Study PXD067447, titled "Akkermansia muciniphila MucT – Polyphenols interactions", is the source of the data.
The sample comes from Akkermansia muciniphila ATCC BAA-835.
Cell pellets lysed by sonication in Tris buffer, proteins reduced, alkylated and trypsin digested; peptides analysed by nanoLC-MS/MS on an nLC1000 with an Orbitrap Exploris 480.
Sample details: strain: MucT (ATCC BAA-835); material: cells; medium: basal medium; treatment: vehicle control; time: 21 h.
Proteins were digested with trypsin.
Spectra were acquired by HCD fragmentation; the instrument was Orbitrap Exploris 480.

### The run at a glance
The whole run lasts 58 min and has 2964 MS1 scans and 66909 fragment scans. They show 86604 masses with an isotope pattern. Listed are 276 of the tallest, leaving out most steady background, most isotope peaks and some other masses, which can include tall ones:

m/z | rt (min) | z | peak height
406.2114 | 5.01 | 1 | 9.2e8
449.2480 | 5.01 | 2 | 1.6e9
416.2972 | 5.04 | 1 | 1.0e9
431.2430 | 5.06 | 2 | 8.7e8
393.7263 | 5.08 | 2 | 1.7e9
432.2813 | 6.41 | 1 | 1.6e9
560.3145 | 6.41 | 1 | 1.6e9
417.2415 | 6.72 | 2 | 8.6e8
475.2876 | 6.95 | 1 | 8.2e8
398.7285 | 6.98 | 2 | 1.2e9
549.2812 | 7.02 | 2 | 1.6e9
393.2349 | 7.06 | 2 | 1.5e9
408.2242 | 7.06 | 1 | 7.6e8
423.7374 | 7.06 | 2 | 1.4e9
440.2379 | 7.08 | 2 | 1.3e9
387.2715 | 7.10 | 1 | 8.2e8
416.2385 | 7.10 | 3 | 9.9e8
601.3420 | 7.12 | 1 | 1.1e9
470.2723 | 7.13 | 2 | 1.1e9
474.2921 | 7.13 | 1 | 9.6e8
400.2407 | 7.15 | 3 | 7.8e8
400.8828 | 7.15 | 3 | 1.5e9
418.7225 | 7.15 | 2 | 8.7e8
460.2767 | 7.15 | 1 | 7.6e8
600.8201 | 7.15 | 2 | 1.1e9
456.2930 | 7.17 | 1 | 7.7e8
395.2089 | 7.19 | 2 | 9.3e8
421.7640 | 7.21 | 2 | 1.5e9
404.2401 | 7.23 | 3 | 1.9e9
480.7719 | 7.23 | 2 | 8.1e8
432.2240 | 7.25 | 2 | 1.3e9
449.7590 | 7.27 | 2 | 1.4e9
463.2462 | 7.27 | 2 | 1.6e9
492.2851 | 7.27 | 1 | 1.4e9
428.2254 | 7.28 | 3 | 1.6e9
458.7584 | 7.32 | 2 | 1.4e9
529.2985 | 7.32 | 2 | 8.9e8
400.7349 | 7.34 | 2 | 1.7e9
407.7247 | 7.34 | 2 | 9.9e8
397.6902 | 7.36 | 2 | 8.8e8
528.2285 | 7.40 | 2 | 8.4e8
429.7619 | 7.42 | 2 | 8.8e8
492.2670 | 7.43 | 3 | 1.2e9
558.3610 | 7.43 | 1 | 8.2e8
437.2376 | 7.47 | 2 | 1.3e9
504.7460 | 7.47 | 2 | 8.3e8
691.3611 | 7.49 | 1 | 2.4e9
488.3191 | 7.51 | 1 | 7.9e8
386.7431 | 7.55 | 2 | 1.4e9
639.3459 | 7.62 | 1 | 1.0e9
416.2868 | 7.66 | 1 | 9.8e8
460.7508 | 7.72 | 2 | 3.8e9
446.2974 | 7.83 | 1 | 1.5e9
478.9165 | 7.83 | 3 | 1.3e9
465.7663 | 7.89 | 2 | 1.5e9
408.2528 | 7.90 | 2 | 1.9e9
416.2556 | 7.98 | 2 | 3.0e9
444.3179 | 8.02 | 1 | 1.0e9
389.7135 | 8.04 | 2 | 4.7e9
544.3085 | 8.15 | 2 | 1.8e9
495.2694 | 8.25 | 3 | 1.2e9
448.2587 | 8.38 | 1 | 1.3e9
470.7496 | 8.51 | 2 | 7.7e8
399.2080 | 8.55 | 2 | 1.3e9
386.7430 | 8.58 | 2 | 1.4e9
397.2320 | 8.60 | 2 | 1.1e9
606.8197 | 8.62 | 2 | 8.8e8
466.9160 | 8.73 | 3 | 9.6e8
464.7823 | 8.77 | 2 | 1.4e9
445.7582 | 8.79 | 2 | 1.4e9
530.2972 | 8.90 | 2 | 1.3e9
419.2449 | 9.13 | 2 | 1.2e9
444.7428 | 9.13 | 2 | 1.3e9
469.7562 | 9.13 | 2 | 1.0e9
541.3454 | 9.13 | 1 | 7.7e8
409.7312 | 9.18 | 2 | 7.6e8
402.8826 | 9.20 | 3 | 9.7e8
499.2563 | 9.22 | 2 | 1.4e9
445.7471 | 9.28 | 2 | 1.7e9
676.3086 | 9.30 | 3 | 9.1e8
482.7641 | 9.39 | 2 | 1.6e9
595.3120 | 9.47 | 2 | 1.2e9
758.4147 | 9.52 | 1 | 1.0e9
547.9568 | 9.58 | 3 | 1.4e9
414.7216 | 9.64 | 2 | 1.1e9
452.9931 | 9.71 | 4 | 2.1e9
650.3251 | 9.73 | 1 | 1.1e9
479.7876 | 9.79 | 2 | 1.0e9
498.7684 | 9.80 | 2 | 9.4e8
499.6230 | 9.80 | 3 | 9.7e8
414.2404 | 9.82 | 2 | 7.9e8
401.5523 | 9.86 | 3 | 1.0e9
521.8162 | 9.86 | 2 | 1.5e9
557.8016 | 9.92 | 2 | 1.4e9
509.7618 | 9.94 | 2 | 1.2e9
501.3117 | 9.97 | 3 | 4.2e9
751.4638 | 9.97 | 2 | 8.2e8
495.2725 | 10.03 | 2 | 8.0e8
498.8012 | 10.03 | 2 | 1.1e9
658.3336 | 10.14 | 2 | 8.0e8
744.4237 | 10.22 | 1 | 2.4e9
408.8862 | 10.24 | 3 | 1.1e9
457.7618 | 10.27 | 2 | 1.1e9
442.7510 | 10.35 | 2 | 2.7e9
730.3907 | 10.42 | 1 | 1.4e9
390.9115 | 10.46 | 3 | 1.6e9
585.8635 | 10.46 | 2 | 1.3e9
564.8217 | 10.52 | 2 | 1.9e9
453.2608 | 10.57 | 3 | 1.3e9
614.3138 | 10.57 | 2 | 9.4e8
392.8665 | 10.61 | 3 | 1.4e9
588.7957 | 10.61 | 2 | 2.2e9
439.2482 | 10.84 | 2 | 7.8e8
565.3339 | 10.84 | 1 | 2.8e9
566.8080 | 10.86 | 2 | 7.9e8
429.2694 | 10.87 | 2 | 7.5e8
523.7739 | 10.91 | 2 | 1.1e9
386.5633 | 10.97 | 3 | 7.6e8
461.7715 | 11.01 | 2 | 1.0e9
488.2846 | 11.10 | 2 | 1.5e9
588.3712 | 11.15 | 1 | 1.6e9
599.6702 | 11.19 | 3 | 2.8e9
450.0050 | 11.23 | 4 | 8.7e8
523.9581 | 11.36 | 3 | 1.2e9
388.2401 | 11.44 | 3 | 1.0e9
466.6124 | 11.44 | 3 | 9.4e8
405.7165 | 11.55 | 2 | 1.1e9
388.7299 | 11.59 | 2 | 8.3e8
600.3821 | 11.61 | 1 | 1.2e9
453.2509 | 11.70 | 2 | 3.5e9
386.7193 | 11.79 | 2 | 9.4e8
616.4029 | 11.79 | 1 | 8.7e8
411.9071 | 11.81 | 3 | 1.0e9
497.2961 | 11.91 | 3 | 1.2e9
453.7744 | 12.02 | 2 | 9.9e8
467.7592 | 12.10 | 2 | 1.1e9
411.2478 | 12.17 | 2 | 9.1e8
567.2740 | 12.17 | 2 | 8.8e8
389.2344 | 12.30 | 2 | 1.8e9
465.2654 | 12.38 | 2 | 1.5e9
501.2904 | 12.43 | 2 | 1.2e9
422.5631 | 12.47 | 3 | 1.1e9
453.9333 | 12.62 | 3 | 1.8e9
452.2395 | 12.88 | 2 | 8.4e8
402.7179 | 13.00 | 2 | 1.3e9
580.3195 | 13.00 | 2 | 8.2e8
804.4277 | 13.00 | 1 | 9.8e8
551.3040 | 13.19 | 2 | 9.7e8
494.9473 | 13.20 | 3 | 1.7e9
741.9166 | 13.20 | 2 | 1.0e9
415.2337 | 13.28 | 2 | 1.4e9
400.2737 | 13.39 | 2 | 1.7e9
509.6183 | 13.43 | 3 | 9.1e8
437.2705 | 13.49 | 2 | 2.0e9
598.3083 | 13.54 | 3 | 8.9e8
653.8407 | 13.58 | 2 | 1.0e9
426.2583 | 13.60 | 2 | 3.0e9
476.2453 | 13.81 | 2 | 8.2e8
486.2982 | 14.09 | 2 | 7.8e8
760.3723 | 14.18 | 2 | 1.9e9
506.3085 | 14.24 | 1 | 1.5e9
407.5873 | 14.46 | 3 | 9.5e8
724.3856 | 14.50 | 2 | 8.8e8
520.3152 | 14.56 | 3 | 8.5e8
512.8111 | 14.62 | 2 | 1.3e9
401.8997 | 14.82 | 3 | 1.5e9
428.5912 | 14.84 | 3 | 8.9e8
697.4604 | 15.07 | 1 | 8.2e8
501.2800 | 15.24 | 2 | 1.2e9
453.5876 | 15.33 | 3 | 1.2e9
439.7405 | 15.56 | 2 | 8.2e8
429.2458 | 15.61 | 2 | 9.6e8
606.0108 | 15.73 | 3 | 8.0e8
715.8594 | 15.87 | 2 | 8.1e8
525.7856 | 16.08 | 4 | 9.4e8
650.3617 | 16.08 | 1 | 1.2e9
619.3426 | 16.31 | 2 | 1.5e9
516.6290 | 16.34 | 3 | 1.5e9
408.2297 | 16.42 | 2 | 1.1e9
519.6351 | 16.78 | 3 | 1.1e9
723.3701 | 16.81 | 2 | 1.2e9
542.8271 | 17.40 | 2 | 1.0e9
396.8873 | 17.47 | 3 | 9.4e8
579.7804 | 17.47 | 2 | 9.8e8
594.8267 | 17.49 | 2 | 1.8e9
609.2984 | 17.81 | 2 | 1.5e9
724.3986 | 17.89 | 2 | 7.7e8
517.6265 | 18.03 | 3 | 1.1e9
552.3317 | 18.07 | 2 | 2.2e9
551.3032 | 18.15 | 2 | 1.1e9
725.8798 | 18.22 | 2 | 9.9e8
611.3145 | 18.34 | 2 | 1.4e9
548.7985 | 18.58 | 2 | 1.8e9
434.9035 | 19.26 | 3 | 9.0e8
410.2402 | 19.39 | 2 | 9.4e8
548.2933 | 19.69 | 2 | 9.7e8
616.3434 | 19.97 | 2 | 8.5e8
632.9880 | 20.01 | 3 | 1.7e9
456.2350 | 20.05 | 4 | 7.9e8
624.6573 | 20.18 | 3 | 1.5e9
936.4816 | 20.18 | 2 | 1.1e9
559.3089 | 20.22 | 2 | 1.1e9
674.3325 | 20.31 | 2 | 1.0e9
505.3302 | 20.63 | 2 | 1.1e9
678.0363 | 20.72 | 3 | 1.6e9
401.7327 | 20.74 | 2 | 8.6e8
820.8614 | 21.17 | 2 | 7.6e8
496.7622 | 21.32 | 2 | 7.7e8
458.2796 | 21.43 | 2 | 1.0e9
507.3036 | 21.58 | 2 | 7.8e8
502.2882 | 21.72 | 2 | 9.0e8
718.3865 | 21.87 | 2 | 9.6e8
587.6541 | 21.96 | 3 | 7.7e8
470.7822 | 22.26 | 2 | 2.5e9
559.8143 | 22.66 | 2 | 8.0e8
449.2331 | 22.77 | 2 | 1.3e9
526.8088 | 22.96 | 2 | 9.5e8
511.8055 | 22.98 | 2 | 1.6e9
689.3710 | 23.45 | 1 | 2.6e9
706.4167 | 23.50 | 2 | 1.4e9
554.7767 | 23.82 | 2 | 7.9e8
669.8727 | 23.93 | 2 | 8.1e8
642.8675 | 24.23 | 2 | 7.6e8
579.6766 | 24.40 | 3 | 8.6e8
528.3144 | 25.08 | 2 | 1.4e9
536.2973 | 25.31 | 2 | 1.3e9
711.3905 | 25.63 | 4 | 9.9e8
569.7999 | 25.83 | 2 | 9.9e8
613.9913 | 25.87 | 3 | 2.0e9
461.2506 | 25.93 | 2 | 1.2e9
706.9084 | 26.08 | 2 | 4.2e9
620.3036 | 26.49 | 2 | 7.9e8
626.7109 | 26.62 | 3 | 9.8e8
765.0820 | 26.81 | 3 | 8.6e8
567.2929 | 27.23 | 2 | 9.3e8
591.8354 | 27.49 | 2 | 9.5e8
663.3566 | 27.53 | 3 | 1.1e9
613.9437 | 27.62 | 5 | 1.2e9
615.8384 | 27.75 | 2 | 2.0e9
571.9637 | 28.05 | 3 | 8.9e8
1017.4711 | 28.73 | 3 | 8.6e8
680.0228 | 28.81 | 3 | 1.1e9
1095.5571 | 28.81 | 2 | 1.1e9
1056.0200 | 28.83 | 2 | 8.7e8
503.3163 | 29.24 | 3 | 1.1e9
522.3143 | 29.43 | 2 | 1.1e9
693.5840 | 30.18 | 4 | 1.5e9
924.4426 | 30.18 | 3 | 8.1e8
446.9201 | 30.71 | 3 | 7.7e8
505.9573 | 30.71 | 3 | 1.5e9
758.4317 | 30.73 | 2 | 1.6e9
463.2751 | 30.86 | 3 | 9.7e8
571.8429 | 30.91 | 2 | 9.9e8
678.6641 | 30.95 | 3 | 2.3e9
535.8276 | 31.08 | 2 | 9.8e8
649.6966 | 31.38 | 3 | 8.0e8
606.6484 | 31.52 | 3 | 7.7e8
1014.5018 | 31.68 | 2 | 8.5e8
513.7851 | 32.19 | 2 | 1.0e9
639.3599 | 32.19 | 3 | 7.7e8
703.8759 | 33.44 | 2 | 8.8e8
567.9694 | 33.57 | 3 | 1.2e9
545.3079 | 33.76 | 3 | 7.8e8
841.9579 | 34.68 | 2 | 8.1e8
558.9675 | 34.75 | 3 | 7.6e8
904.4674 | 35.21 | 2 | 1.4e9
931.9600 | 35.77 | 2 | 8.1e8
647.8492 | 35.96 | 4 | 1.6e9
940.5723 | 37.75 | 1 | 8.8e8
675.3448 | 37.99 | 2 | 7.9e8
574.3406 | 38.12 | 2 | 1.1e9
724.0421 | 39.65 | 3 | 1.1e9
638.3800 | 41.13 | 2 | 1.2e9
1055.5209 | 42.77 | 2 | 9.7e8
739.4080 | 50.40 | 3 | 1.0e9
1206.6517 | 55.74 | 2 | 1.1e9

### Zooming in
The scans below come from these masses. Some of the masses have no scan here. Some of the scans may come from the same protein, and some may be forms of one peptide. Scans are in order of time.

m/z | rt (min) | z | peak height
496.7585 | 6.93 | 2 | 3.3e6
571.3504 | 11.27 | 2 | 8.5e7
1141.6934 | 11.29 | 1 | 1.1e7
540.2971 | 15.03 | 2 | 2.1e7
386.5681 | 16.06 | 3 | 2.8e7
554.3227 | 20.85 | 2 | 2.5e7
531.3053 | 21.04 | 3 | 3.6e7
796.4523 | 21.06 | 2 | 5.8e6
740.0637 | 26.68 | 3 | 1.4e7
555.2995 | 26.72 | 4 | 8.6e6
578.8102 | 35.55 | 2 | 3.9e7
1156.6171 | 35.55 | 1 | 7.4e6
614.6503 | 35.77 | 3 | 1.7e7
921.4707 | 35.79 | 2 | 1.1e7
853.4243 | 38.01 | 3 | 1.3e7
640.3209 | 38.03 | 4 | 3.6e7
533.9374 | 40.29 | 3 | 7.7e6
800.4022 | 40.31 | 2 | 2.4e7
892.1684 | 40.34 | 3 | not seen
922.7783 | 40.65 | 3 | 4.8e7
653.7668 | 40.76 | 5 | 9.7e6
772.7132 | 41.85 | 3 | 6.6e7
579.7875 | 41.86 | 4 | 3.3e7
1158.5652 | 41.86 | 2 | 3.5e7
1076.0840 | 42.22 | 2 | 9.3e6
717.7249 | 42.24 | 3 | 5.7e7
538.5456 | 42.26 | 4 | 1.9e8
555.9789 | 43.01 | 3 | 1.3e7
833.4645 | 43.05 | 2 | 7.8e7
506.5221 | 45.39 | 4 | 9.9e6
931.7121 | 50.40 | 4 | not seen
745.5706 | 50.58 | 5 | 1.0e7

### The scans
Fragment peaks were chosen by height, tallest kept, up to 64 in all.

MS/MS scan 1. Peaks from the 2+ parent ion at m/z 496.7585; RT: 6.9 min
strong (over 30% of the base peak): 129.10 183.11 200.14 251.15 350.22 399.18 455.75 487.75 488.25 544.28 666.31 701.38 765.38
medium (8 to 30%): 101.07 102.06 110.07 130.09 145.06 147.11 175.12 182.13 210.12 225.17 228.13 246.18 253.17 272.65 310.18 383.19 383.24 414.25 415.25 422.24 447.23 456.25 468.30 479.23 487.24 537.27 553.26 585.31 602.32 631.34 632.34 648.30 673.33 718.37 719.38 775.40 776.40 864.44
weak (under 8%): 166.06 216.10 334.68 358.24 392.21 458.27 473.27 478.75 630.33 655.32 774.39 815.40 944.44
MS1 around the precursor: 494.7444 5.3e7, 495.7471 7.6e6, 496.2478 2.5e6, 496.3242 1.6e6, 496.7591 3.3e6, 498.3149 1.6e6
Match: QVVEDM[Oxidation]KK (prob. 99%)
From: Uncharacterized protein (Amuc_0126, B2ULS6)
Annotation:
487.75	precursor-H2O++
488.25	precursor-NH3++
765.38	y6
666.31	y5
200.14	a2
129.10	y1-H2O
701.38	y6-CH4SO
456.25	b4
537.27	y4
147.11	y1
422.24	y3
602.32	y5-CH4SO
210.12	b2-H2O
553.26	b5-H2O
130.09	y1-NH3
228.13	b2
648.30	y5-H2O
102.06	imm(E)
310.18	b3-NH3
101.07	a1
473.27	y4-CH4SO
358.24	y3-CH4SO

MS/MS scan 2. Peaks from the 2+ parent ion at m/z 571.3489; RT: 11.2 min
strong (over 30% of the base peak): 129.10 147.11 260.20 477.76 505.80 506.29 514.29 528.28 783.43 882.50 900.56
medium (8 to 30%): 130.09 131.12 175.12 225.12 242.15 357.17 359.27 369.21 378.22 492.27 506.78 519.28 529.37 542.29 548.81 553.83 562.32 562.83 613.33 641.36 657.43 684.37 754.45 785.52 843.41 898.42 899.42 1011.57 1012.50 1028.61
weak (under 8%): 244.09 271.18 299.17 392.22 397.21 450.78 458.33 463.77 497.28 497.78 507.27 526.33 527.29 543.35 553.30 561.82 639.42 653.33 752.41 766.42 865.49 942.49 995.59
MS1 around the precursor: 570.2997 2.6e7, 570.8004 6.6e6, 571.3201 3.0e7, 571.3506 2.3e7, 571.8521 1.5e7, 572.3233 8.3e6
Match: IQDKQAVVLK (prob. 99%)
From: Uncharacterized protein (Amuc_0126, B2ULS6)
Annotation:
506.29	y9-NH3++
900.56	y8
129.10	y1-H2O
505.80	y9-H2O++
147.11	y1
260.20	y2
882.50	b8
783.43	b7
242.15	b2
130.09	y1-NH3
785.52	y7
657.43	y6
684.37	b6
359.27	y3
225.12	b2-NH3
1028.61	y9
562.83	precursor-NH3++
529.37	y5
1011.57	y9-NH3
357.17	b3
613.33	b5
392.22	b7++
244.09	int(QD)
995.59	b9
458.33	y4
450.78	y8++
865.49	b8-NH3
766.42	b7-NH3
299.17	int(QAV)

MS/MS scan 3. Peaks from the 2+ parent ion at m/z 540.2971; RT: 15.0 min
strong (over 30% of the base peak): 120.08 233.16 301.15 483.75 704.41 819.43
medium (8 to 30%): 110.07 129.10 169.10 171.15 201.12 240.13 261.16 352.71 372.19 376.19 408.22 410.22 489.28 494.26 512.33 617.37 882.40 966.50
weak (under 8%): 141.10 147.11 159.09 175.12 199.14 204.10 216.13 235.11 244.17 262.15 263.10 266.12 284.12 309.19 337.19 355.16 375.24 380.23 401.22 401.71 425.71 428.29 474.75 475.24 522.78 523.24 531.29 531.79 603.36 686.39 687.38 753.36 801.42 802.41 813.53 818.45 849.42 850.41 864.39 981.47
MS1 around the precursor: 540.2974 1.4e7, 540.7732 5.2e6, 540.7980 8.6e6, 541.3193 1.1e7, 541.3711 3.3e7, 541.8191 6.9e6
Match: LFDSKNLSR (prob. 99%)
From: Uncharacterized protein (Amuc_0126, B2ULS6)
Annotation:
819.43	y7
483.75	y8++
233.16	a2
704.41	y6
120.08	imm(F)
489.28	y4
410.22	y7++
966.50	y8
352.71	y6++
617.37	y5
261.16	b2
201.12	int(LS)
376.19	b3
175.12	y1
802.41	y7-NH3
474.75	y8-H2O++
531.29	precursor-H2O++
375.24	y3
531.79	precursor-NH3++
262.15	y2
263.10	int(FD)
475.24	y8-NH3++
216.13	int(SK)
309.19	y5++
401.71	y7-NH3++
401.22	b7-NH3++
687.38	y6-NH3
686.39	y6-H2O
235.11	int(FD-CO)

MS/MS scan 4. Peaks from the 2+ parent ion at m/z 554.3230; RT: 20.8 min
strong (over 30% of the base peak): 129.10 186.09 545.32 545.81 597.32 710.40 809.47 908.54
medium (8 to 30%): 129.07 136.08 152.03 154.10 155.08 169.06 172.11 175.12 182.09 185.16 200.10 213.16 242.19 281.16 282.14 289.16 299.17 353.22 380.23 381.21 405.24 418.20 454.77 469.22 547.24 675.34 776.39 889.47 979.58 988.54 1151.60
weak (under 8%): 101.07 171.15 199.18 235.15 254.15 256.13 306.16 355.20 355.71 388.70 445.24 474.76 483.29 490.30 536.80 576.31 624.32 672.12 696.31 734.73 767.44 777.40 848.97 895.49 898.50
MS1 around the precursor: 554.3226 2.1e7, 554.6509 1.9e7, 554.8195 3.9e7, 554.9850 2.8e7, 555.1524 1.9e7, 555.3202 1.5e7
Match: QAVVLKYMR (prob. 99%)
From: Uncharacterized protein (Amuc_0126, B2ULS6)
Annotation:
545.81	precursor-NH3++
545.32	precursor-H2O++
710.40	y5
809.47	y6
908.54	y7
597.32	y4
469.22	y3
299.17	b3
200.10	b2
182.09	b2-H2O
172.11	a2
381.21	b4-NH3
185.16	int(VL-CO)
979.58	y8
454.77	y7++
282.14	b3-NH3
136.08	imm(Y)
175.12	y1
281.16	b3-H2O
242.19	int(LK)
213.16	int(VL)
380.23	b4-H2O
405.24	y6++
490.30	y8++
101.07	a1
306.16	y2
355.71	y5++

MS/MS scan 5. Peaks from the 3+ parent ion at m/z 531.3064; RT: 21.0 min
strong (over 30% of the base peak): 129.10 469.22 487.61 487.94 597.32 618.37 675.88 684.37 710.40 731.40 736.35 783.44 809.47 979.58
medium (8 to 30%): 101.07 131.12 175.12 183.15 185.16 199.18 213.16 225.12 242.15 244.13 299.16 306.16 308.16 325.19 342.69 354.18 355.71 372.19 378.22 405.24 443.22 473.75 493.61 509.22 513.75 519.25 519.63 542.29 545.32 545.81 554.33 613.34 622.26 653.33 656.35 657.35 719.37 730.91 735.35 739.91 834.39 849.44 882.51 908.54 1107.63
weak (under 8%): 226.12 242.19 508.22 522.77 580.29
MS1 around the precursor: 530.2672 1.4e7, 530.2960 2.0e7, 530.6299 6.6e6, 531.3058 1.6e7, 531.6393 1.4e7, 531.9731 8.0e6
Against scan 2, the neutral mass is about 450.21 Da heavier. Shared peaks include scan 2's b2, b5, b6, b7 and b8. Shifted by that mass: scan 2's y1 to 597.32 (y4 here), y2 to 710.40 (y5 here), y3 to 809.47 (y6 here), y4 to 908.54 (y7 here), y5 to 979.58 (y8 here).
Match: IQDKQAVVLKYMR (prob. 99%)
From: Uncharacterized protein (Amuc_0126, B2ULS6)
Annotation:
710.40	y5
597.32	y4
809.47	y6
675.88	y11++
469.22	y3
731.40	y12-NH3++
979.58	y8
684.37	b6
783.44	b7
618.37	y10++
739.91	y12++
908.54	y7
730.91	y12-H2O++
175.12	y1
1107.63	y9
242.15	b2
185.16	int(VL-CO)
882.51	b8
545.81	y9-NH3++
213.16	int(VL)
493.61	y12+++
299.16	y4++
225.12	b2-NH3
342.69	b6++
244.13	int(DK)
405.24	y6++
355.71	y5++
443.22	int(DKQA)
372.19	int(QDK)
101.07	imm(Q)
306.16	y2
613.34	b5
242.19	int(LK)
580.29	y4-NH3

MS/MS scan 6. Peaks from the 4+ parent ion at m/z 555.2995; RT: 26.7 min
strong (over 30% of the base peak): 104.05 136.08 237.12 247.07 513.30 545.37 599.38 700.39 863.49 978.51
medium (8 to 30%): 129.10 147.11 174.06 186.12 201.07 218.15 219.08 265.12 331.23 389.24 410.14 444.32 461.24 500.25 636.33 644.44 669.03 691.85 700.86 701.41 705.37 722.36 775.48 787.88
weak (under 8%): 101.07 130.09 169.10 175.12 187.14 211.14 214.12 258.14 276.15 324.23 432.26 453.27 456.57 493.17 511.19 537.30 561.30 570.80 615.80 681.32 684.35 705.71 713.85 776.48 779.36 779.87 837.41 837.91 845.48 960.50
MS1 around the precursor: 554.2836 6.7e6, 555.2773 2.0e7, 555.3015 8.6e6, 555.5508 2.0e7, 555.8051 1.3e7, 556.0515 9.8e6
Match: NVGRYSKEKYSMMVTLLAK (prob. 90%)
From: Uncharacterized protein (Amuc_0126, B2ULS6)
Annotation:
104.05	imm(M)
545.37	y5
136.08	imm(Y)
129.10	y1-H2O
186.12	a2
644.44	y6
669.03	y17+++
787.88	b13++
722.36	b12++
147.11	y1
218.15	y2
331.23	y3
444.32	y4
837.91	b14++ isotope
130.09	y1-NH3
713.85	b12-NH3++
779.36	b13-NH3++
837.41	b14++
214.12	b2
Probably mixed in: MDYTPLIEK, charge 2, m/z 555.28; its peaks: b2 247.07, y2 276.15, y3 389.24, b3 410.14, b4 511.19, y5 599.38, y7 863.49, y8 978.51

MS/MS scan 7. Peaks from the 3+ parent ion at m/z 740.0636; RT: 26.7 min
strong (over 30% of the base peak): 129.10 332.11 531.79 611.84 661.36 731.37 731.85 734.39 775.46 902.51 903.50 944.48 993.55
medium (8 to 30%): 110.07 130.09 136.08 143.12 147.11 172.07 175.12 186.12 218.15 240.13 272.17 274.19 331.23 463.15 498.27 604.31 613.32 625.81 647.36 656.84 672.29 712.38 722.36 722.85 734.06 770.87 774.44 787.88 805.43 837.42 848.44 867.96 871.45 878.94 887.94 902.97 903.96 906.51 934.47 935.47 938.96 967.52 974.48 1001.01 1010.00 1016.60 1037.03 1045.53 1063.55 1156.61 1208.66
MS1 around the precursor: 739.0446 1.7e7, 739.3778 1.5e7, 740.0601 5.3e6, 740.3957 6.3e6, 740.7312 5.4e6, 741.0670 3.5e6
The same neutral mass as scan 6, at another charge and at about the same time. Shared peaks include scan 6's b12++, b13++, b14++, y1, y2 and y3.
Match: NVGRYSKEKYSMMVTLLAK (prob. 99%)
From: Uncharacterized protein (Amuc_0126, B2ULS6)
Annotation:
129.10	y1-H2O
993.55	y9
734.39	precursor-NH3+++
531.79	b9++
944.48	b16++
147.11	y1
613.32	b10++
218.15	y2
1156.61	y10
935.47	b16-H2O++
604.31	b10-H2O++
186.12	a2
934.47	b8
887.94	b15++
722.36	b12++
805.43	b7
734.06	precursor-H2O+++
906.51	y8
1001.01	b17++
787.88	b13++
136.08	imm(Y)
656.84	b11++
837.42	b14++
130.09	y1-NH3
331.23	y3

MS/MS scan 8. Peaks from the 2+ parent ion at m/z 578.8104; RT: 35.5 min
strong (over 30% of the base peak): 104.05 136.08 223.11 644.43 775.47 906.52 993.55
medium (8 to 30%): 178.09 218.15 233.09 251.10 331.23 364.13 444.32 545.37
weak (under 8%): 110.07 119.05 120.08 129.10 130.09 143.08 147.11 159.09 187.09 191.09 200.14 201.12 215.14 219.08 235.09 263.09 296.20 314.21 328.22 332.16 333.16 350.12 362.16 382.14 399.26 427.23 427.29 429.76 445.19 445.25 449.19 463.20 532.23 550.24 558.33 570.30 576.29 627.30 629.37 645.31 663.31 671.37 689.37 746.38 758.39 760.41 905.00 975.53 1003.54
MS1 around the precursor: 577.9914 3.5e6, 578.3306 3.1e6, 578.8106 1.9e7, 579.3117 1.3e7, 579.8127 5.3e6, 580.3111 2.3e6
Compared with scan 6, the neutral mass is about 1061.56 Da lighter. Recurring here: that scan's y1, y2, y3, y4, y5 and y6.
Match: YSMMVTLLAK (prob. 99%)
From: Uncharacterized protein (Amuc_0126, B2ULS6)
Annotation:
136.08	imm(Y)
775.47	y7
223.11	a2
906.52	y8
644.43	y6
993.55	y9
104.05	imm(M)
251.10	b2
545.37	y5
364.13	b3-H2O
331.23	y3
218.15	y2
233.09	b2-H2O
444.32	y4
129.10	y1-H2O
382.14	b3
147.11	y1
235.09	int(MM-CO)
263.09	int(MM)
445.25	y8-NH3++
328.22	int(TLL)
332.16	int(MVT)
975.53	y9-H2O
570.30	precursor-NH3++
463.20	int(MMVT)
191.09	int(SM-CO)
215.14	int(TL)
219.08	int(SM)
350.12	int(SMM)
201.12	y2-NH3
399.26	int(TLLA)
130.09	y1-NH3
314.21	y3-NH3
362.16	int(MMV)
427.29	y4-NH3
200.14	y2-H2O
449.19	int(SMMV)

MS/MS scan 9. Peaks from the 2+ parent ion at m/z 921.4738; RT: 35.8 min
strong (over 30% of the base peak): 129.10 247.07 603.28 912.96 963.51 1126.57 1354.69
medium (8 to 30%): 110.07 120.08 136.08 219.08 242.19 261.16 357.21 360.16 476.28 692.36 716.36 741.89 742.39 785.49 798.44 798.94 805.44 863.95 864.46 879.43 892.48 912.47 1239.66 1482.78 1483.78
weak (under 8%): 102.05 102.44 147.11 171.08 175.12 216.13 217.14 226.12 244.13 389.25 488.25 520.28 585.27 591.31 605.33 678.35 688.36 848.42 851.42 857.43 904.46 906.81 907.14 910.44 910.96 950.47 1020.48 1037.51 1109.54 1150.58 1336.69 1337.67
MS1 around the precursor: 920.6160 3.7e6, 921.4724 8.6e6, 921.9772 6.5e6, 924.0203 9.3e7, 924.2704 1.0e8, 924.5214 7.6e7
Match: DMLKDLYASISESKNK (prob. 99%)
From: Uncharacterized protein (Amuc_0126, B2ULS6)
Annotation:
129.10	y1-H2O
1354.69	y12
1126.57	y10
963.51	y9
247.07	b2
603.28	b5
912.96	precursor-NH3++
692.36	y6
892.48	y8
742.39	y13++ isotope
1239.66	y11
716.36	b6
476.28	y4
741.89	y13++
219.08	a2
261.16	y2
360.16	b3
242.19	int(LK)
798.94	y14++ isotope
912.47	precursor-H2O++
864.46	y15++ isotope
879.43	b7
1483.78	y13 isotope
798.44	y14++
1482.78	y13
805.44	y7
863.95	y15++
357.21	int(LKD)
136.08	imm(Y)
585.27	b5-H2O
848.42	b15++
950.47	b8
605.33	y5
1337.67	y12-NH3
244.13	y2-NH3
1020.48	b9-NH3
389.25	y3
216.13	int(SK)
520.28	int(KDLY)
1109.54	y10-NH3
488.25	b4
147.11	y1
1150.58	b10
102.05	imm(E)

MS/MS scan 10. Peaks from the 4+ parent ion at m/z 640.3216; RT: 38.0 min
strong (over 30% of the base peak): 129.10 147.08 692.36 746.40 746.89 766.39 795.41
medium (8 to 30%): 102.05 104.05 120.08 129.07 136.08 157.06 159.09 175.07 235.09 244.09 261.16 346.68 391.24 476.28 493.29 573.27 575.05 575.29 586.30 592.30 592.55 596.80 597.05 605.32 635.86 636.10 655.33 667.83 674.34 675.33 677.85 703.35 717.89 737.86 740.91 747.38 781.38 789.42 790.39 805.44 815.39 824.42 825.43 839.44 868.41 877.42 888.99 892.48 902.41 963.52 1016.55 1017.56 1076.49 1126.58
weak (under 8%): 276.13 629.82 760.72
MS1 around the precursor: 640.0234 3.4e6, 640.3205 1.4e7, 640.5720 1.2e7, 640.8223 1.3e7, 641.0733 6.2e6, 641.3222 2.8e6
Relative to scan 9, the neutral mass is about 716.32 Da heavier. Recurring here: that scan's y2, y4, y5, y6, y7, y8, y9 and y10. Moved by the same mass: scan 9's b3 to 1076.49 (b10 here).
Match: SSSPAMRDMLKDLYASISESKNK (prob. 99%)
From: Uncharacterized protein (Amuc_0126, B2ULS6)
Annotation:
692.36	y6
766.39	y20+++
795.41	y21+++
129.10	y1-H2O
147.08	a2
175.07	b2
892.48	y8
476.28	y4
244.09	b3-H2O
605.32	y5
963.52	y9
136.08	imm(Y)
805.44	y7
346.68	y6++
157.06	b2-H2O
261.16	y2
1076.49	b10
868.41	b16-H2O++
824.42	y22+++
877.42	b16++
1126.58	y10
597.05	y21++++ isotope
102.05	imm(E)
575.29	y20++++ isotope
596.80	y21++++
677.85	y12++
104.05	imm(M)
674.34	y6-H2O
675.33	y6-NH3
575.05	y20++++

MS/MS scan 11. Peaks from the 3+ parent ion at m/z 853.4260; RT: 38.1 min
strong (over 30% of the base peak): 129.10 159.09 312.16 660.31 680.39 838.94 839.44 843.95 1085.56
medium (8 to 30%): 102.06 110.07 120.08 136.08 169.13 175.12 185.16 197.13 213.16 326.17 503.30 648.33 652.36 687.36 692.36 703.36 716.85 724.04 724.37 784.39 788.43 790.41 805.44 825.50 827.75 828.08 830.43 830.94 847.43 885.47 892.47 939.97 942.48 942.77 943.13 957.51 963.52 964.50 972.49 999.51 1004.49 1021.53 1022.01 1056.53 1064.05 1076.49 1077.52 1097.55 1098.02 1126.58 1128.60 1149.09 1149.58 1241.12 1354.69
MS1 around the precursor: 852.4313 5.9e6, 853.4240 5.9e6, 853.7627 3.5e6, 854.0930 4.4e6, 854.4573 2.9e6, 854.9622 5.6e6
The same neutral mass as scan 10, at another charge and at about the same time. Shared peaks include scan 10's b10, y6, y7, y8, y9 and y10.
Match: SSSPAMRDMLKDLYASISESKNK (prob. 99%)
From: Uncharacterized protein (Amuc_0126, B2ULS6)
Annotation:
129.10	y1-H2O
660.31	b12++
892.47	y8
1076.49	b10
963.52	y9
1126.58	y10
847.43	precursor-H2O+++
716.85	b13++
692.36	y6
136.08	imm(Y)
1056.53	y18-NH3++
102.06	imm(E)
1149.58	b21++
999.51	y17++
788.43	y7-NH3
1354.69	y12
1149.09	y20++
805.44	y7

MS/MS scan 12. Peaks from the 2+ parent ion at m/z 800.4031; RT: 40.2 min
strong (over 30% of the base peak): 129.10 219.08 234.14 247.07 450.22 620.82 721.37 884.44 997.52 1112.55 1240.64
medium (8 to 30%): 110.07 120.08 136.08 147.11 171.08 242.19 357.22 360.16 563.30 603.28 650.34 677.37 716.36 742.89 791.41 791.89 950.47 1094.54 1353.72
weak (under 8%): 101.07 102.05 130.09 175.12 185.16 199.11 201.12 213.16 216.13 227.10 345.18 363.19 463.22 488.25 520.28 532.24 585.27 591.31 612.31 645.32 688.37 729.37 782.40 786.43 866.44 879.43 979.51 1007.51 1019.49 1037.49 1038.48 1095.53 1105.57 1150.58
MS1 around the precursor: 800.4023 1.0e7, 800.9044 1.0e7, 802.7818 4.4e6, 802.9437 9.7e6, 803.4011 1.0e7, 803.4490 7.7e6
Compared with scan 9, this peptide measures about 242.14 Da lighter. Shared peaks include scan 9's b3, b4, b5, b6, b7, b8, b10 and y1. Moved by the same mass: that scan's y4 to 234.14 (y2 here), y5 to 363.19 (y3 here), y6 to 450.22 (y4 here), y7 to 563.30 (y5 here), y8 to 650.34 (y6 here).
Match: DMLKDLYASISESK (prob. 99%)
From: Uncharacterized protein (Amuc_0126, B2ULS6)
Annotation:
129.10	y1-H2O
1112.55	y10
247.07	b2
884.44	y8
721.37	y7
1240.64	y11
620.82	y11++
450.22	y4
997.52	y9
219.08	a2
234.14	y2
603.28	b5
650.34	y6
677.37	y12++
242.19	int(LK)
716.36	b6
791.89	precursor-NH3++
147.11	y1
563.30	y5
360.16	b3
742.89	y13++
136.08	imm(Y)
1353.72	y12
950.47	b8
357.22	int(LKD)
1094.54	y10-H2O
879.43	b7
363.19	y3
1019.49	b9-H2O
1037.49	b9
216.13	y2-H2O
102.05	imm(E)
345.18	y3-H2O
688.37	a6
488.25	b4
612.31	y11-NH3++
130.09	y1-NH3
585.27	b5-H2O
1150.58	b10
463.22	int(DLYA)
201.12	int(SI)
520.28	int(KDLY)
979.51	y9-H2O

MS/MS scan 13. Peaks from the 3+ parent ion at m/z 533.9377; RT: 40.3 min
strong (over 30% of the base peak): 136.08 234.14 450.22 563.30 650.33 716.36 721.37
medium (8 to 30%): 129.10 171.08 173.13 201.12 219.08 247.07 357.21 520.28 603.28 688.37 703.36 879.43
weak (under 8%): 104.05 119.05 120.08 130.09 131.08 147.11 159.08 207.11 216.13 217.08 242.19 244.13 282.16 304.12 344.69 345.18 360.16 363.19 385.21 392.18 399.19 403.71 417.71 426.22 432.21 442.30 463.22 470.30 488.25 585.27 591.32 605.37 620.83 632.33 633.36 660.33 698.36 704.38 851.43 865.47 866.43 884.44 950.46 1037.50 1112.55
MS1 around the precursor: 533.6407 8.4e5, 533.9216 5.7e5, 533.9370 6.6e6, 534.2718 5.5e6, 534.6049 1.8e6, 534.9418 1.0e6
The same neutral mass as scan 12, at another charge and at about the same time. Shared peaks include scan 12's y3, y4, y5, y6, y7, y8, y10 and y11++.
Match: DMLKDLYASISESK (prob. 99%)
From: Uncharacterized protein (Amuc_0126, B2ULS6)
Annotation:
136.08	imm(Y)
650.33	y6
450.22	y4
716.36	b6
721.37	y7
234.14	y2
563.30	y5
219.08	a2
603.28	b5
129.10	y1-H2O
173.13	int(SI-CO)
879.43	b7
247.07	b2
703.36	y7-H2O
201.12	int(SI)
357.21	int(LKD)
688.37	a6
520.28	int(KDLY)
345.18	y3-H2O
1112.55	y10
363.19	y3
884.44	y8
216.13	y2-H2O
950.46	b8
147.11	y1
620.83	y11++
360.16	b3
217.08	int(SE)
632.33	y6-H2O
159.08	int(AS)
851.43	a7
242.19	int(LK)
432.21	y4-H2O
585.27	b5-H2O
304.12	int(SES)
392.18	int(DLY)
470.30	int(LKDL)
698.36	b6-H2O
488.25	b4
244.13	int(KD)
282.16	y5++
1037.50	b9
463.22	int(DLYA)
131.08	int(AS-CO)
104.05	imm(M)
866.43	y8-H2O
130.09	y1-NH3

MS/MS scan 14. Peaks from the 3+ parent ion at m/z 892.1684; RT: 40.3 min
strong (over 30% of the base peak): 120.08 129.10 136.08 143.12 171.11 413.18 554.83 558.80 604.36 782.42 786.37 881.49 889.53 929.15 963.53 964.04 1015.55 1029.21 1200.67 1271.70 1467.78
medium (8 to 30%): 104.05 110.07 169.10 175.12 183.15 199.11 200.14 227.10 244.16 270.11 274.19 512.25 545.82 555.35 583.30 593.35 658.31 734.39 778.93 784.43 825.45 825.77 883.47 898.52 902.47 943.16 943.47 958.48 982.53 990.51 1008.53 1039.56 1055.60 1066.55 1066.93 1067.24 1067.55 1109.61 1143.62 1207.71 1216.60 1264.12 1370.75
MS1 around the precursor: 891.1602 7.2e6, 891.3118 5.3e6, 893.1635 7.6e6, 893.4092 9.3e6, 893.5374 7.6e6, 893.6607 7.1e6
Match: NLSRVPDVKVVPDAEDAALLLANVR (prob. 90%)
From: Uncharacterized protein (Amuc_0126, B2ULS6)
Annotation:
1467.78	y14
554.83	b10++
782.42	b7
881.49	b8
1271.70	y24-H2O++
604.36	b11++
175.12	y1
1207.71	b11
274.19	y2
545.82	b10-H2O++
734.39	y14++
1370.75	y13
1055.60	y10
200.14	a2

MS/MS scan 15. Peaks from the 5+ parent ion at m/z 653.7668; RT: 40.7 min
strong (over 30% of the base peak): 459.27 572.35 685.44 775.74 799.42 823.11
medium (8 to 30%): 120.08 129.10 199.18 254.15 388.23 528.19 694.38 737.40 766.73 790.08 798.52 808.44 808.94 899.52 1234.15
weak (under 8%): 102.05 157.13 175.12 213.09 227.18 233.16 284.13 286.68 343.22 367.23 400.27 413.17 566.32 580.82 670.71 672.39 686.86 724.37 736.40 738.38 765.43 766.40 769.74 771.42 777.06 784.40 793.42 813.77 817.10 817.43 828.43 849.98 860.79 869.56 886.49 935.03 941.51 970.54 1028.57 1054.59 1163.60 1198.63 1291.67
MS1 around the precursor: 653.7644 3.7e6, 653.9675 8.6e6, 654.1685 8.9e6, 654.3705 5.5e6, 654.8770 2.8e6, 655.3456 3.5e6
Against scan 14, the neutral mass is about 590.31 Da heavier. The peaks in common include scan 14's y1. Shifted by that mass, divided by the ion's charge: that scan's b10++ to 849.98 (b15++ here), b11++ to 899.52 (b16++ here).
Match: LFDSKNLSRVPDVKVVPDAEDAALLLANVR (prob. 99%)
From: Uncharacterized protein (Amuc_0126, B2ULS6)
Annotation:
572.35	y5
459.27	y4
685.44	y6
775.74	b21+++
799.42	b22+++
823.11	b23+++
388.23	y3
1234.15	b23++
798.52	y7
899.52	b16++
528.19	int(PDAED)
199.18	int(LL-CO)
737.40	b20+++
694.38	b19+++
120.08	imm(F)
686.86	b12++
213.09	int(PD)
413.17	int(PDAE)
227.18	int(LL)
670.71	b18+++
175.12	y1
286.68	y5++
580.82	b10++
233.16	a2
849.98	b15++
736.40	b13++
860.79	b24+++
343.22	y6++
102.05	imm(E)
1198.63	b22++
284.13	int(PDA)
869.56	y8

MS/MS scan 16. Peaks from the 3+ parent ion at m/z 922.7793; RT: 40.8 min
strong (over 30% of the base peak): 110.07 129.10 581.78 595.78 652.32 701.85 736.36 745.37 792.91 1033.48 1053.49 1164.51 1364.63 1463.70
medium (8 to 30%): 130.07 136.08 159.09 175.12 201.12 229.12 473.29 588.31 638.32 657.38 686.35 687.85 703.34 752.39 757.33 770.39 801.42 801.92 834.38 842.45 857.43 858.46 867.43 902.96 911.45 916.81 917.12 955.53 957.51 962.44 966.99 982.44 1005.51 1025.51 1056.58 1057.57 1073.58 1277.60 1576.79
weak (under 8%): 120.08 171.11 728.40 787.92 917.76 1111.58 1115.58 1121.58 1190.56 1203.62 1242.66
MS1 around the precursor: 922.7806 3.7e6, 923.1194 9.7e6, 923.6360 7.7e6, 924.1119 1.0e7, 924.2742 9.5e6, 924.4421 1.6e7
Match: GNRENWPGAAHLVSIMAQMDDNIAR (prob. 99%)
From: Uncharacterized protein (Amuc_0126, B2ULS6)
Annotation:
595.78	b11++
652.32	b12++
701.85	b13++
110.07	imm(H)
1164.51	y10
1364.63	y12
1053.49	b10
736.36	b14-H2O++
1033.48	y9
745.37	b14++
792.91	b15-H2O++
1463.70	y13
962.44	y8
801.92	b15++
867.43	b16++
159.09	imm(W)
757.33	b6
1277.60	y11
834.38	y7
201.12	int(SI)
588.31	y5
473.29	y4
902.96	b17++
703.34	y6
175.12	y1
982.44	b9
1576.79	y14
857.43	y15++
1005.51	y19++
1190.56	b11

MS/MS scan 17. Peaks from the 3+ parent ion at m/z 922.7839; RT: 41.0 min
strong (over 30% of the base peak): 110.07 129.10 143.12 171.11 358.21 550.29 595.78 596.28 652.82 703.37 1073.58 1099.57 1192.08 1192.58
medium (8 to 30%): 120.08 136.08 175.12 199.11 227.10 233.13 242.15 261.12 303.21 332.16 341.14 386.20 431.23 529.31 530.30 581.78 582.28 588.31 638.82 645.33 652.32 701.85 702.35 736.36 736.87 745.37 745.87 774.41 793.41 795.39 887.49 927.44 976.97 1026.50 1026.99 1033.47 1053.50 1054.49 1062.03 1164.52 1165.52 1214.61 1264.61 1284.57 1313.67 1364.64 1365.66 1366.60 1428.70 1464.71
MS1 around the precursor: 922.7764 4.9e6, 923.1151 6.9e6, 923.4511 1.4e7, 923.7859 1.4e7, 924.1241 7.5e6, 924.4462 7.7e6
Same precursor as scan 16 and at about the same time. The peaks in common include that scan's b12++, b13++, b14++, y1, y5, y9, y10 and y12.
Match: GNRENWPGAAHLVSIMAQMDDNIAR (prob. 90%)
From: Uncharacterized protein (Amuc_0126, B2ULS6)
Annotation:
110.07	imm(H)
596.28	b11++ isotope
652.82	b12++ isotope
595.78	b11++
652.32	b12++
736.87	b14-NH3++
175.12	y1
1033.47	y9
1165.52	y10 isotope
745.87	b14++ isotope
1164.52	y10
793.41	b15-NH3++
701.85	b13++
736.36	b14-H2O++
1364.64	y12
745.37	b14++
588.31	y5

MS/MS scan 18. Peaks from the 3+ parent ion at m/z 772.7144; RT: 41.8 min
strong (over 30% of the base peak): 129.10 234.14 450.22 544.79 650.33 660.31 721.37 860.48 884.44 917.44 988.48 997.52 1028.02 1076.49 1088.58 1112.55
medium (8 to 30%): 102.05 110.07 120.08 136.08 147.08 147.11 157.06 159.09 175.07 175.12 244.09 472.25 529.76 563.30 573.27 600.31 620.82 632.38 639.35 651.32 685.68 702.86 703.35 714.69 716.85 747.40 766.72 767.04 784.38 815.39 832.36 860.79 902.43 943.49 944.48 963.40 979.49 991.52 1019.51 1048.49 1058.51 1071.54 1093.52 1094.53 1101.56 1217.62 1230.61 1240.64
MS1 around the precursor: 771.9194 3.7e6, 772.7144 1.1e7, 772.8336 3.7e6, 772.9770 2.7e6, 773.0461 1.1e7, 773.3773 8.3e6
Compared with scan 11, the neutral mass is about 242.13 Da lighter. Shared peaks include scan 11's b10, b12++ and b13++. Shifted by that mass: scan 11's y6 to 450.22 (y4 here), y7 to 563.30 (y5 here), y8 to 650.33 (y6 here), y9 to 721.37 (y7 here), y10 to 884.44 (y8 here).
Match: SSSPAMRDMLKDLYASISESK (prob. 99%)
From: Uncharacterized protein (Amuc_0126, B2ULS6)
Annotation:
129.10	y1-H2O
884.44	y8
721.37	y7
660.31	b12++
1076.49	b10
1112.55	y10
234.14	y2
1028.02	y18++
650.33	y6
450.22	y4
997.52	y9
244.09	b3-H2O
102.05	imm(E)
716.85	b13++
963.40	b9
136.08	imm(Y)
1071.54	y19++
685.68	y18+++
147.08	a2
832.36	b8
1048.49	a10
620.82	y11++
714.69	y19+++
175.07	b2
157.06	b2-H2O
147.11	y1
563.30	y5
1094.53	y10-H2O
1240.64	y11
1019.51	y18-NH3++
979.49	y17++

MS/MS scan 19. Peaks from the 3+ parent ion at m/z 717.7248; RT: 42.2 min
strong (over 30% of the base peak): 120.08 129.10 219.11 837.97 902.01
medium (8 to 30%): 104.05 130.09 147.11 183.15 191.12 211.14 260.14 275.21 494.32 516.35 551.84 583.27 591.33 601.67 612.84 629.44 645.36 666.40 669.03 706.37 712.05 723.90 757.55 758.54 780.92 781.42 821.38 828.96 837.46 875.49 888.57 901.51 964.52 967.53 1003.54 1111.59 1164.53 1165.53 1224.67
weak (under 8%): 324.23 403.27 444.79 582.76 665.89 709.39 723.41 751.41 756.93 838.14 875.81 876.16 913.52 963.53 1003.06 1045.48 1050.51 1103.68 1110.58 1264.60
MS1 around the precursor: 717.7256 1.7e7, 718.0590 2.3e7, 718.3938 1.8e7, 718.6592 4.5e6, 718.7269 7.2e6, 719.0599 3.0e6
Match: FAMKLDDLDDVMKILQKK (prob. 99%)
From: Uncharacterized protein (Amuc_0126, B2ULS6)
Annotation:
129.10	y1-H2O
219.11	b2
120.08	imm(F)
191.12	a2
104.05	imm(M)
837.46	y14++
260.14	int(MK)
147.11	y1
629.44	y5
888.57	y7
1165.53	b10 isotope
516.35	y4
1164.53	b10
780.92	y13++
712.05	precursor-NH3+++
275.21	y2
901.51	y15++
130.09	y1-NH3
821.38	b7
551.84	y9++
494.32	y8++
828.96	y14-NH3++
706.37	b6
723.90	y12++ isotope
591.33	b5
666.40	y11++ isotope
583.27	b10++ isotope
444.79	y7++
403.27	y3
582.76	b10++
723.41	y12++
665.89	y11++

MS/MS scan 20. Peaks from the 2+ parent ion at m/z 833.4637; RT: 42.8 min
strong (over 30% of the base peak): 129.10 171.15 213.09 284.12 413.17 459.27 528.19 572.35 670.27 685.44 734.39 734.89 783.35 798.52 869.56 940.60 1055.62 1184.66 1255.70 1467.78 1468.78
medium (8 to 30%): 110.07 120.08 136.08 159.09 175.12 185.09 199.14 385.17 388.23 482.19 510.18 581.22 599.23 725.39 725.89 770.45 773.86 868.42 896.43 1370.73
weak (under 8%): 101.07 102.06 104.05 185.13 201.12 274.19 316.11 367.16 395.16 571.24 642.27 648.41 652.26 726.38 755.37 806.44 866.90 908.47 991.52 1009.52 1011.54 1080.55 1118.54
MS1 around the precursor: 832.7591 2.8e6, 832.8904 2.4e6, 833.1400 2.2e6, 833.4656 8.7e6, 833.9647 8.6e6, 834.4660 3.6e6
Against scan 14, the neutral mass is about 1008.57 Da lighter. The peaks in common include scan 14's y1, y2, y10, y13, y14 and y14++. Shifted by that mass: that scan's b11 to 199.14 (b2 here).
Match: VVPDAEDAALLLANVR (prob. 99%)
From: Uncharacterized protein (Amuc_0126, B2ULS6)
Annotation:
734.89	y14++ isotope
734.39	y14++
685.44	y6
798.52	y7
869.56	y8
1055.62	y10
572.35	y5
459.27	y4
940.60	y9
213.09	int(PD)
413.17	int(PDAE)
171.15	a2
528.19	int(PDAED)
284.12	int(PDA)
1468.78	y14 isotope
1467.78	y14
1184.66	y11
1255.70	y12
1370.73	y13
388.23	y3
175.12	y1
199.14	b2
185.09	int(PD-CO)
599.23	int(PDAEDA)
725.89	y14-H2O++ isotope
725.39	y14-H2O++
274.19	y2
102.06	imm(E)
316.11	int(DAE)
185.13	int(AL)

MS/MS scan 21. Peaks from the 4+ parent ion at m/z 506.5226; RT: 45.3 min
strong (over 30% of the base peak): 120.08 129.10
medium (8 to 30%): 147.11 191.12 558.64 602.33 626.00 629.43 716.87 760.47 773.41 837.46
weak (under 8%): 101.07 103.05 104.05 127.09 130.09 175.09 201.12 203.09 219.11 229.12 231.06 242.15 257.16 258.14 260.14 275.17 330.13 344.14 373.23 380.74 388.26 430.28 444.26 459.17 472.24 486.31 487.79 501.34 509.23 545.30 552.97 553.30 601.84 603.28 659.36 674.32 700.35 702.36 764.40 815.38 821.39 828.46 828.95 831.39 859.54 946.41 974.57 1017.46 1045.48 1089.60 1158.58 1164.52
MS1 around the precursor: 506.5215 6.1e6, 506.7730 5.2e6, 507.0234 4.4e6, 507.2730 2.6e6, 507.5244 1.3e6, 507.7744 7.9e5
Relative to scan 19, this peptide measures about 128.09 Da lighter. Shared peaks include scan 19's b2, b7, b10 and y1. Shifted by that mass, divided by the ion's charge: scan 19's y3 to 275.17 (y2 here), y4 to 388.26 (y3 here), y5 to 501.34 (y4 here), y7 to 760.47 (y6 here), y7++ to 380.74 (y6++ here).
Match: FAMKLDDLDDVMKILQK (prob. 99%)
From: Uncharacterized protein (Amuc_0126, B2ULS6)
Annotation:
120.08	imm(F)
129.10	y1-H2O
773.41	y13++
191.12	a2
626.00	y16+++
760.47	y6
716.87	y12++
558.64	y14+++
602.33	y15+++
629.43	y5
837.46	y14++
147.11	y1
219.11	b2
104.05	imm(M)
501.34	y4
260.14	int(MK)
388.26	y3
487.79	y8++
175.09	int(AM-CO)
545.30	y9++
344.14	int(LDD)
659.36	y11++
1089.60	y9
430.28	y7++
130.09	y1-NH3
601.84	y10++
258.14	y2-NH3
275.17	y2
974.57	y8
821.39	b7
859.54	y7
444.26	int(AMKL)
380.74	y6++
201.12	int(LD-CO)
229.12	int(LD)
373.23	int(MKL)
257.16	y2-H2O
1164.52	b10
101.07	imm(Q)
828.95	y14-NH3++
459.17	int(DDLD)
231.06	int(DD)
242.15	int(LQ)
330.13	int(DDV)
764.40	y13-H2O++
828.46	y14-H2O++
472.24	int(KLDD)
486.31	int(MKIL)
203.09	int(AM)

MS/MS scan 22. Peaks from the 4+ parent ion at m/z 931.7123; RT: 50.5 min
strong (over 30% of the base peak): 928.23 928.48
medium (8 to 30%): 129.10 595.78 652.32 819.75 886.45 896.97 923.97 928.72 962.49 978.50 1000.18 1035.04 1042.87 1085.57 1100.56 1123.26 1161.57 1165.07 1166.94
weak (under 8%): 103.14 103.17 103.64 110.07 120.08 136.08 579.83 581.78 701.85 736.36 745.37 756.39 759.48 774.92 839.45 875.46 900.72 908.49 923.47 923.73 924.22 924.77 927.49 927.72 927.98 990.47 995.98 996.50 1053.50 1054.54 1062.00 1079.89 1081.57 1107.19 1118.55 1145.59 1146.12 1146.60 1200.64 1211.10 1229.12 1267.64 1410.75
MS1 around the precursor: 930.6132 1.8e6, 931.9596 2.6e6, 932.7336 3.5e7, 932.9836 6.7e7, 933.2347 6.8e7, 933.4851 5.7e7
Against scan 17, this peptide measures about 957.49 Da heavier. Shared peaks include scan 17's b11++, b12++, b13++ and b14++.
Match: GNRENWPGAAHLVSIMAQMDDNIARQVVEDMKK (prob. 60%)
From: Uncharacterized protein (Amuc_0126, B2ULS6), if the peptide is right
Annotation:
129.10	y1-H2O
595.78	b11++
652.32	b12++
1161.57	y20++
701.85	b13++
1211.10	y21++
110.07	imm(H)
736.36	b14-H2O++
1267.64	y22++
745.37	b14++

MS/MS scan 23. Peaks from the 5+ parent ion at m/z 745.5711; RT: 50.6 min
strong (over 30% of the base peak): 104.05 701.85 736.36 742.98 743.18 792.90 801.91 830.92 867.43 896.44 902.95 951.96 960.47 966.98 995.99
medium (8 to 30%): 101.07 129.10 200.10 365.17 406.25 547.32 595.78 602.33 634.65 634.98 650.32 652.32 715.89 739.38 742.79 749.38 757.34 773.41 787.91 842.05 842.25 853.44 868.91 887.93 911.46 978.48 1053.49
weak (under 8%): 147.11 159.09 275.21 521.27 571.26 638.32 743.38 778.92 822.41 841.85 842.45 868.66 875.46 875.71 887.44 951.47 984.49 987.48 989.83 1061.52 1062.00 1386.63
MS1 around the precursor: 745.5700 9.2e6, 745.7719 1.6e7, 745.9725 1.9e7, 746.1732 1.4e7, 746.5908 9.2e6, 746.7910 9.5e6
Compared with scan 17, the neutral mass is about 957.49 Da heavier. Recurring here: scan 17's b11++, b12++ and b13++.
Match: GNRENWPGAAHLVSIMAQMDDNIARQVVEDMKK (prob. 99%)
From: Uncharacterized protein (Amuc_0126, B2ULS6)
Annotation:
896.44	y15++
792.90	b15-H2O++
830.92	y14++
867.43	b16++
801.91	b15++
104.05	imm(M)
736.36	b14-H2O++
902.95	b17++
960.47	y16++
701.85	b13++
995.99	y17++
951.96	y16-NH3++
966.98	b18++
129.10	y1-H2O
652.32	b12++
773.41	y13++
101.07	imm(Q)
595.78	b11++
715.89	y12++
602.33	y10++
757.34	b6
406.25	y3
749.38	y6
200.10	int(AQ)
1053.49	b10
650.32	y5
887.93	y15-NH3++
951.47	y16-H2O++
822.41	y14-NH3++
275.21	y2
989.83	y27+++
521.27	y4
987.48	y17-NH3++
571.26	b5
887.44	y15-H2O++
147.11	y1
159.09	imm(W)

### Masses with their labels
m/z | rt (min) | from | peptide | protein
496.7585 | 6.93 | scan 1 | QVVEDM[Oxidation]KK | Uncharacterized protein (B2ULS6)
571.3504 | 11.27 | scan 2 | IQDKQAVVLK | Uncharacterized protein (B2ULS6)
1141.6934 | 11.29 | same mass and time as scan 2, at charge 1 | IQDKQAVVLK | Uncharacterized protein (B2ULS6)
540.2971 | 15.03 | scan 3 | LFDSKNLSR | Uncharacterized protein (B2ULS6)
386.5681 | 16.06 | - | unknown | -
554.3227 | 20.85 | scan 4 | QAVVLKYMR | Uncharacterized protein (B2ULS6)
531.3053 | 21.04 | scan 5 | IQDKQAVVLKYMR | Uncharacterized protein (B2ULS6)
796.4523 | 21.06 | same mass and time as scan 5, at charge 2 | IQDKQAVVLKYMR | Uncharacterized protein (B2ULS6)
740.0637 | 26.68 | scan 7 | NVGRYSKEKYSMMVTLLAK | Uncharacterized protein (B2ULS6)
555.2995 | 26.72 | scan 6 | NVGRYSKEKYSMMVTLLAK | Uncharacterized protein (B2ULS6)
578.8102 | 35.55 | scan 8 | YSMMVTLLAK | Uncharacterized protein (B2ULS6)
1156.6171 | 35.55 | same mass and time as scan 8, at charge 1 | YSMMVTLLAK | Uncharacterized protein (B2ULS6)
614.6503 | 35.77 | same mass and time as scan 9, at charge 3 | DMLKDLYASISESKNK | Uncharacterized protein (B2ULS6)
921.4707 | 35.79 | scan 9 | DMLKDLYASISESKNK | Uncharacterized protein (B2ULS6)
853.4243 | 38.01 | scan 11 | SSSPAMRDMLKDLYASISESKNK | Uncharacterized protein (B2ULS6)
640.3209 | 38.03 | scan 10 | SSSPAMRDMLKDLYASISESKNK | Uncharacterized protein (B2ULS6)
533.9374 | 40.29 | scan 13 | DMLKDLYASISESK | Uncharacterized protein (B2ULS6)
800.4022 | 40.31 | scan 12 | DMLKDLYASISESK | Uncharacterized protein (B2ULS6)
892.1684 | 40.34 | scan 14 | NLSRVPDVKVVPDAEDAALLLANVR | Uncharacterized protein (B2ULS6)
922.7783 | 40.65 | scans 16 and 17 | GNRENWPGAAHLVSIMAQMDDNIAR | Uncharacterized protein (B2ULS6)
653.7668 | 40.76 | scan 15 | LFDSKNLSRVPDVKVVPDAEDAALLLANVR | Uncharacterized protein (B2ULS6)
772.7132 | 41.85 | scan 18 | SSSPAMRDMLKDLYASISESK | Uncharacterized protein (B2ULS6)
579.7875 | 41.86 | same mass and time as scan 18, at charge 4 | SSSPAMRDMLKDLYASISESK | Uncharacterized protein (B2ULS6)
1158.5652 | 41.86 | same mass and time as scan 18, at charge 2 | SSSPAMRDMLKDLYASISESK | Uncharacterized protein (B2ULS6)
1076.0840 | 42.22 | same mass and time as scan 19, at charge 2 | FAMKLDDLDDVMKILQKK | Uncharacterized protein (B2ULS6)
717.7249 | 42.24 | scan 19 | FAMKLDDLDDVMKILQKK | Uncharacterized protein (B2ULS6)
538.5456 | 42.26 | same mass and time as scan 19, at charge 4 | FAMKLDDLDDVMKILQKK | Uncharacterized protein (B2ULS6)
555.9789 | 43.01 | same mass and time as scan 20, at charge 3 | VVPDAEDAALLLANVR | Uncharacterized protein (B2ULS6)
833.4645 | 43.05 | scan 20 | VVPDAEDAALLLANVR | Uncharacterized protein (B2ULS6)
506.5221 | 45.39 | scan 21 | FAMKLDDLDDVMKILQK | Uncharacterized protein (B2ULS6)
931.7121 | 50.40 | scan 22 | GNRENWPGAAHLVSIMAQMDDNIARQVVEDMKK (uncertain) | Uncharacterized protein (B2ULS6), if the peptide is right
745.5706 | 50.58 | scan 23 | GNRENWPGAAHLVSIMAQMDDNIARQVVEDMKK | Uncharacterized protein (B2ULS6)

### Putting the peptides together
- Scans 1, 2, 3, 4, 5, 6, 7, 8, 9, 10, 11, 12, 13, 14, 15, 16, 17, 18, 19, 20, 21 and 23: 18 peptides of Uncharacterized protein (Amuc_0126, B2ULS6). These scans cover residues 360-389, 393-467 and 469-499 of its 769 residues. Scan 22 may belong here too.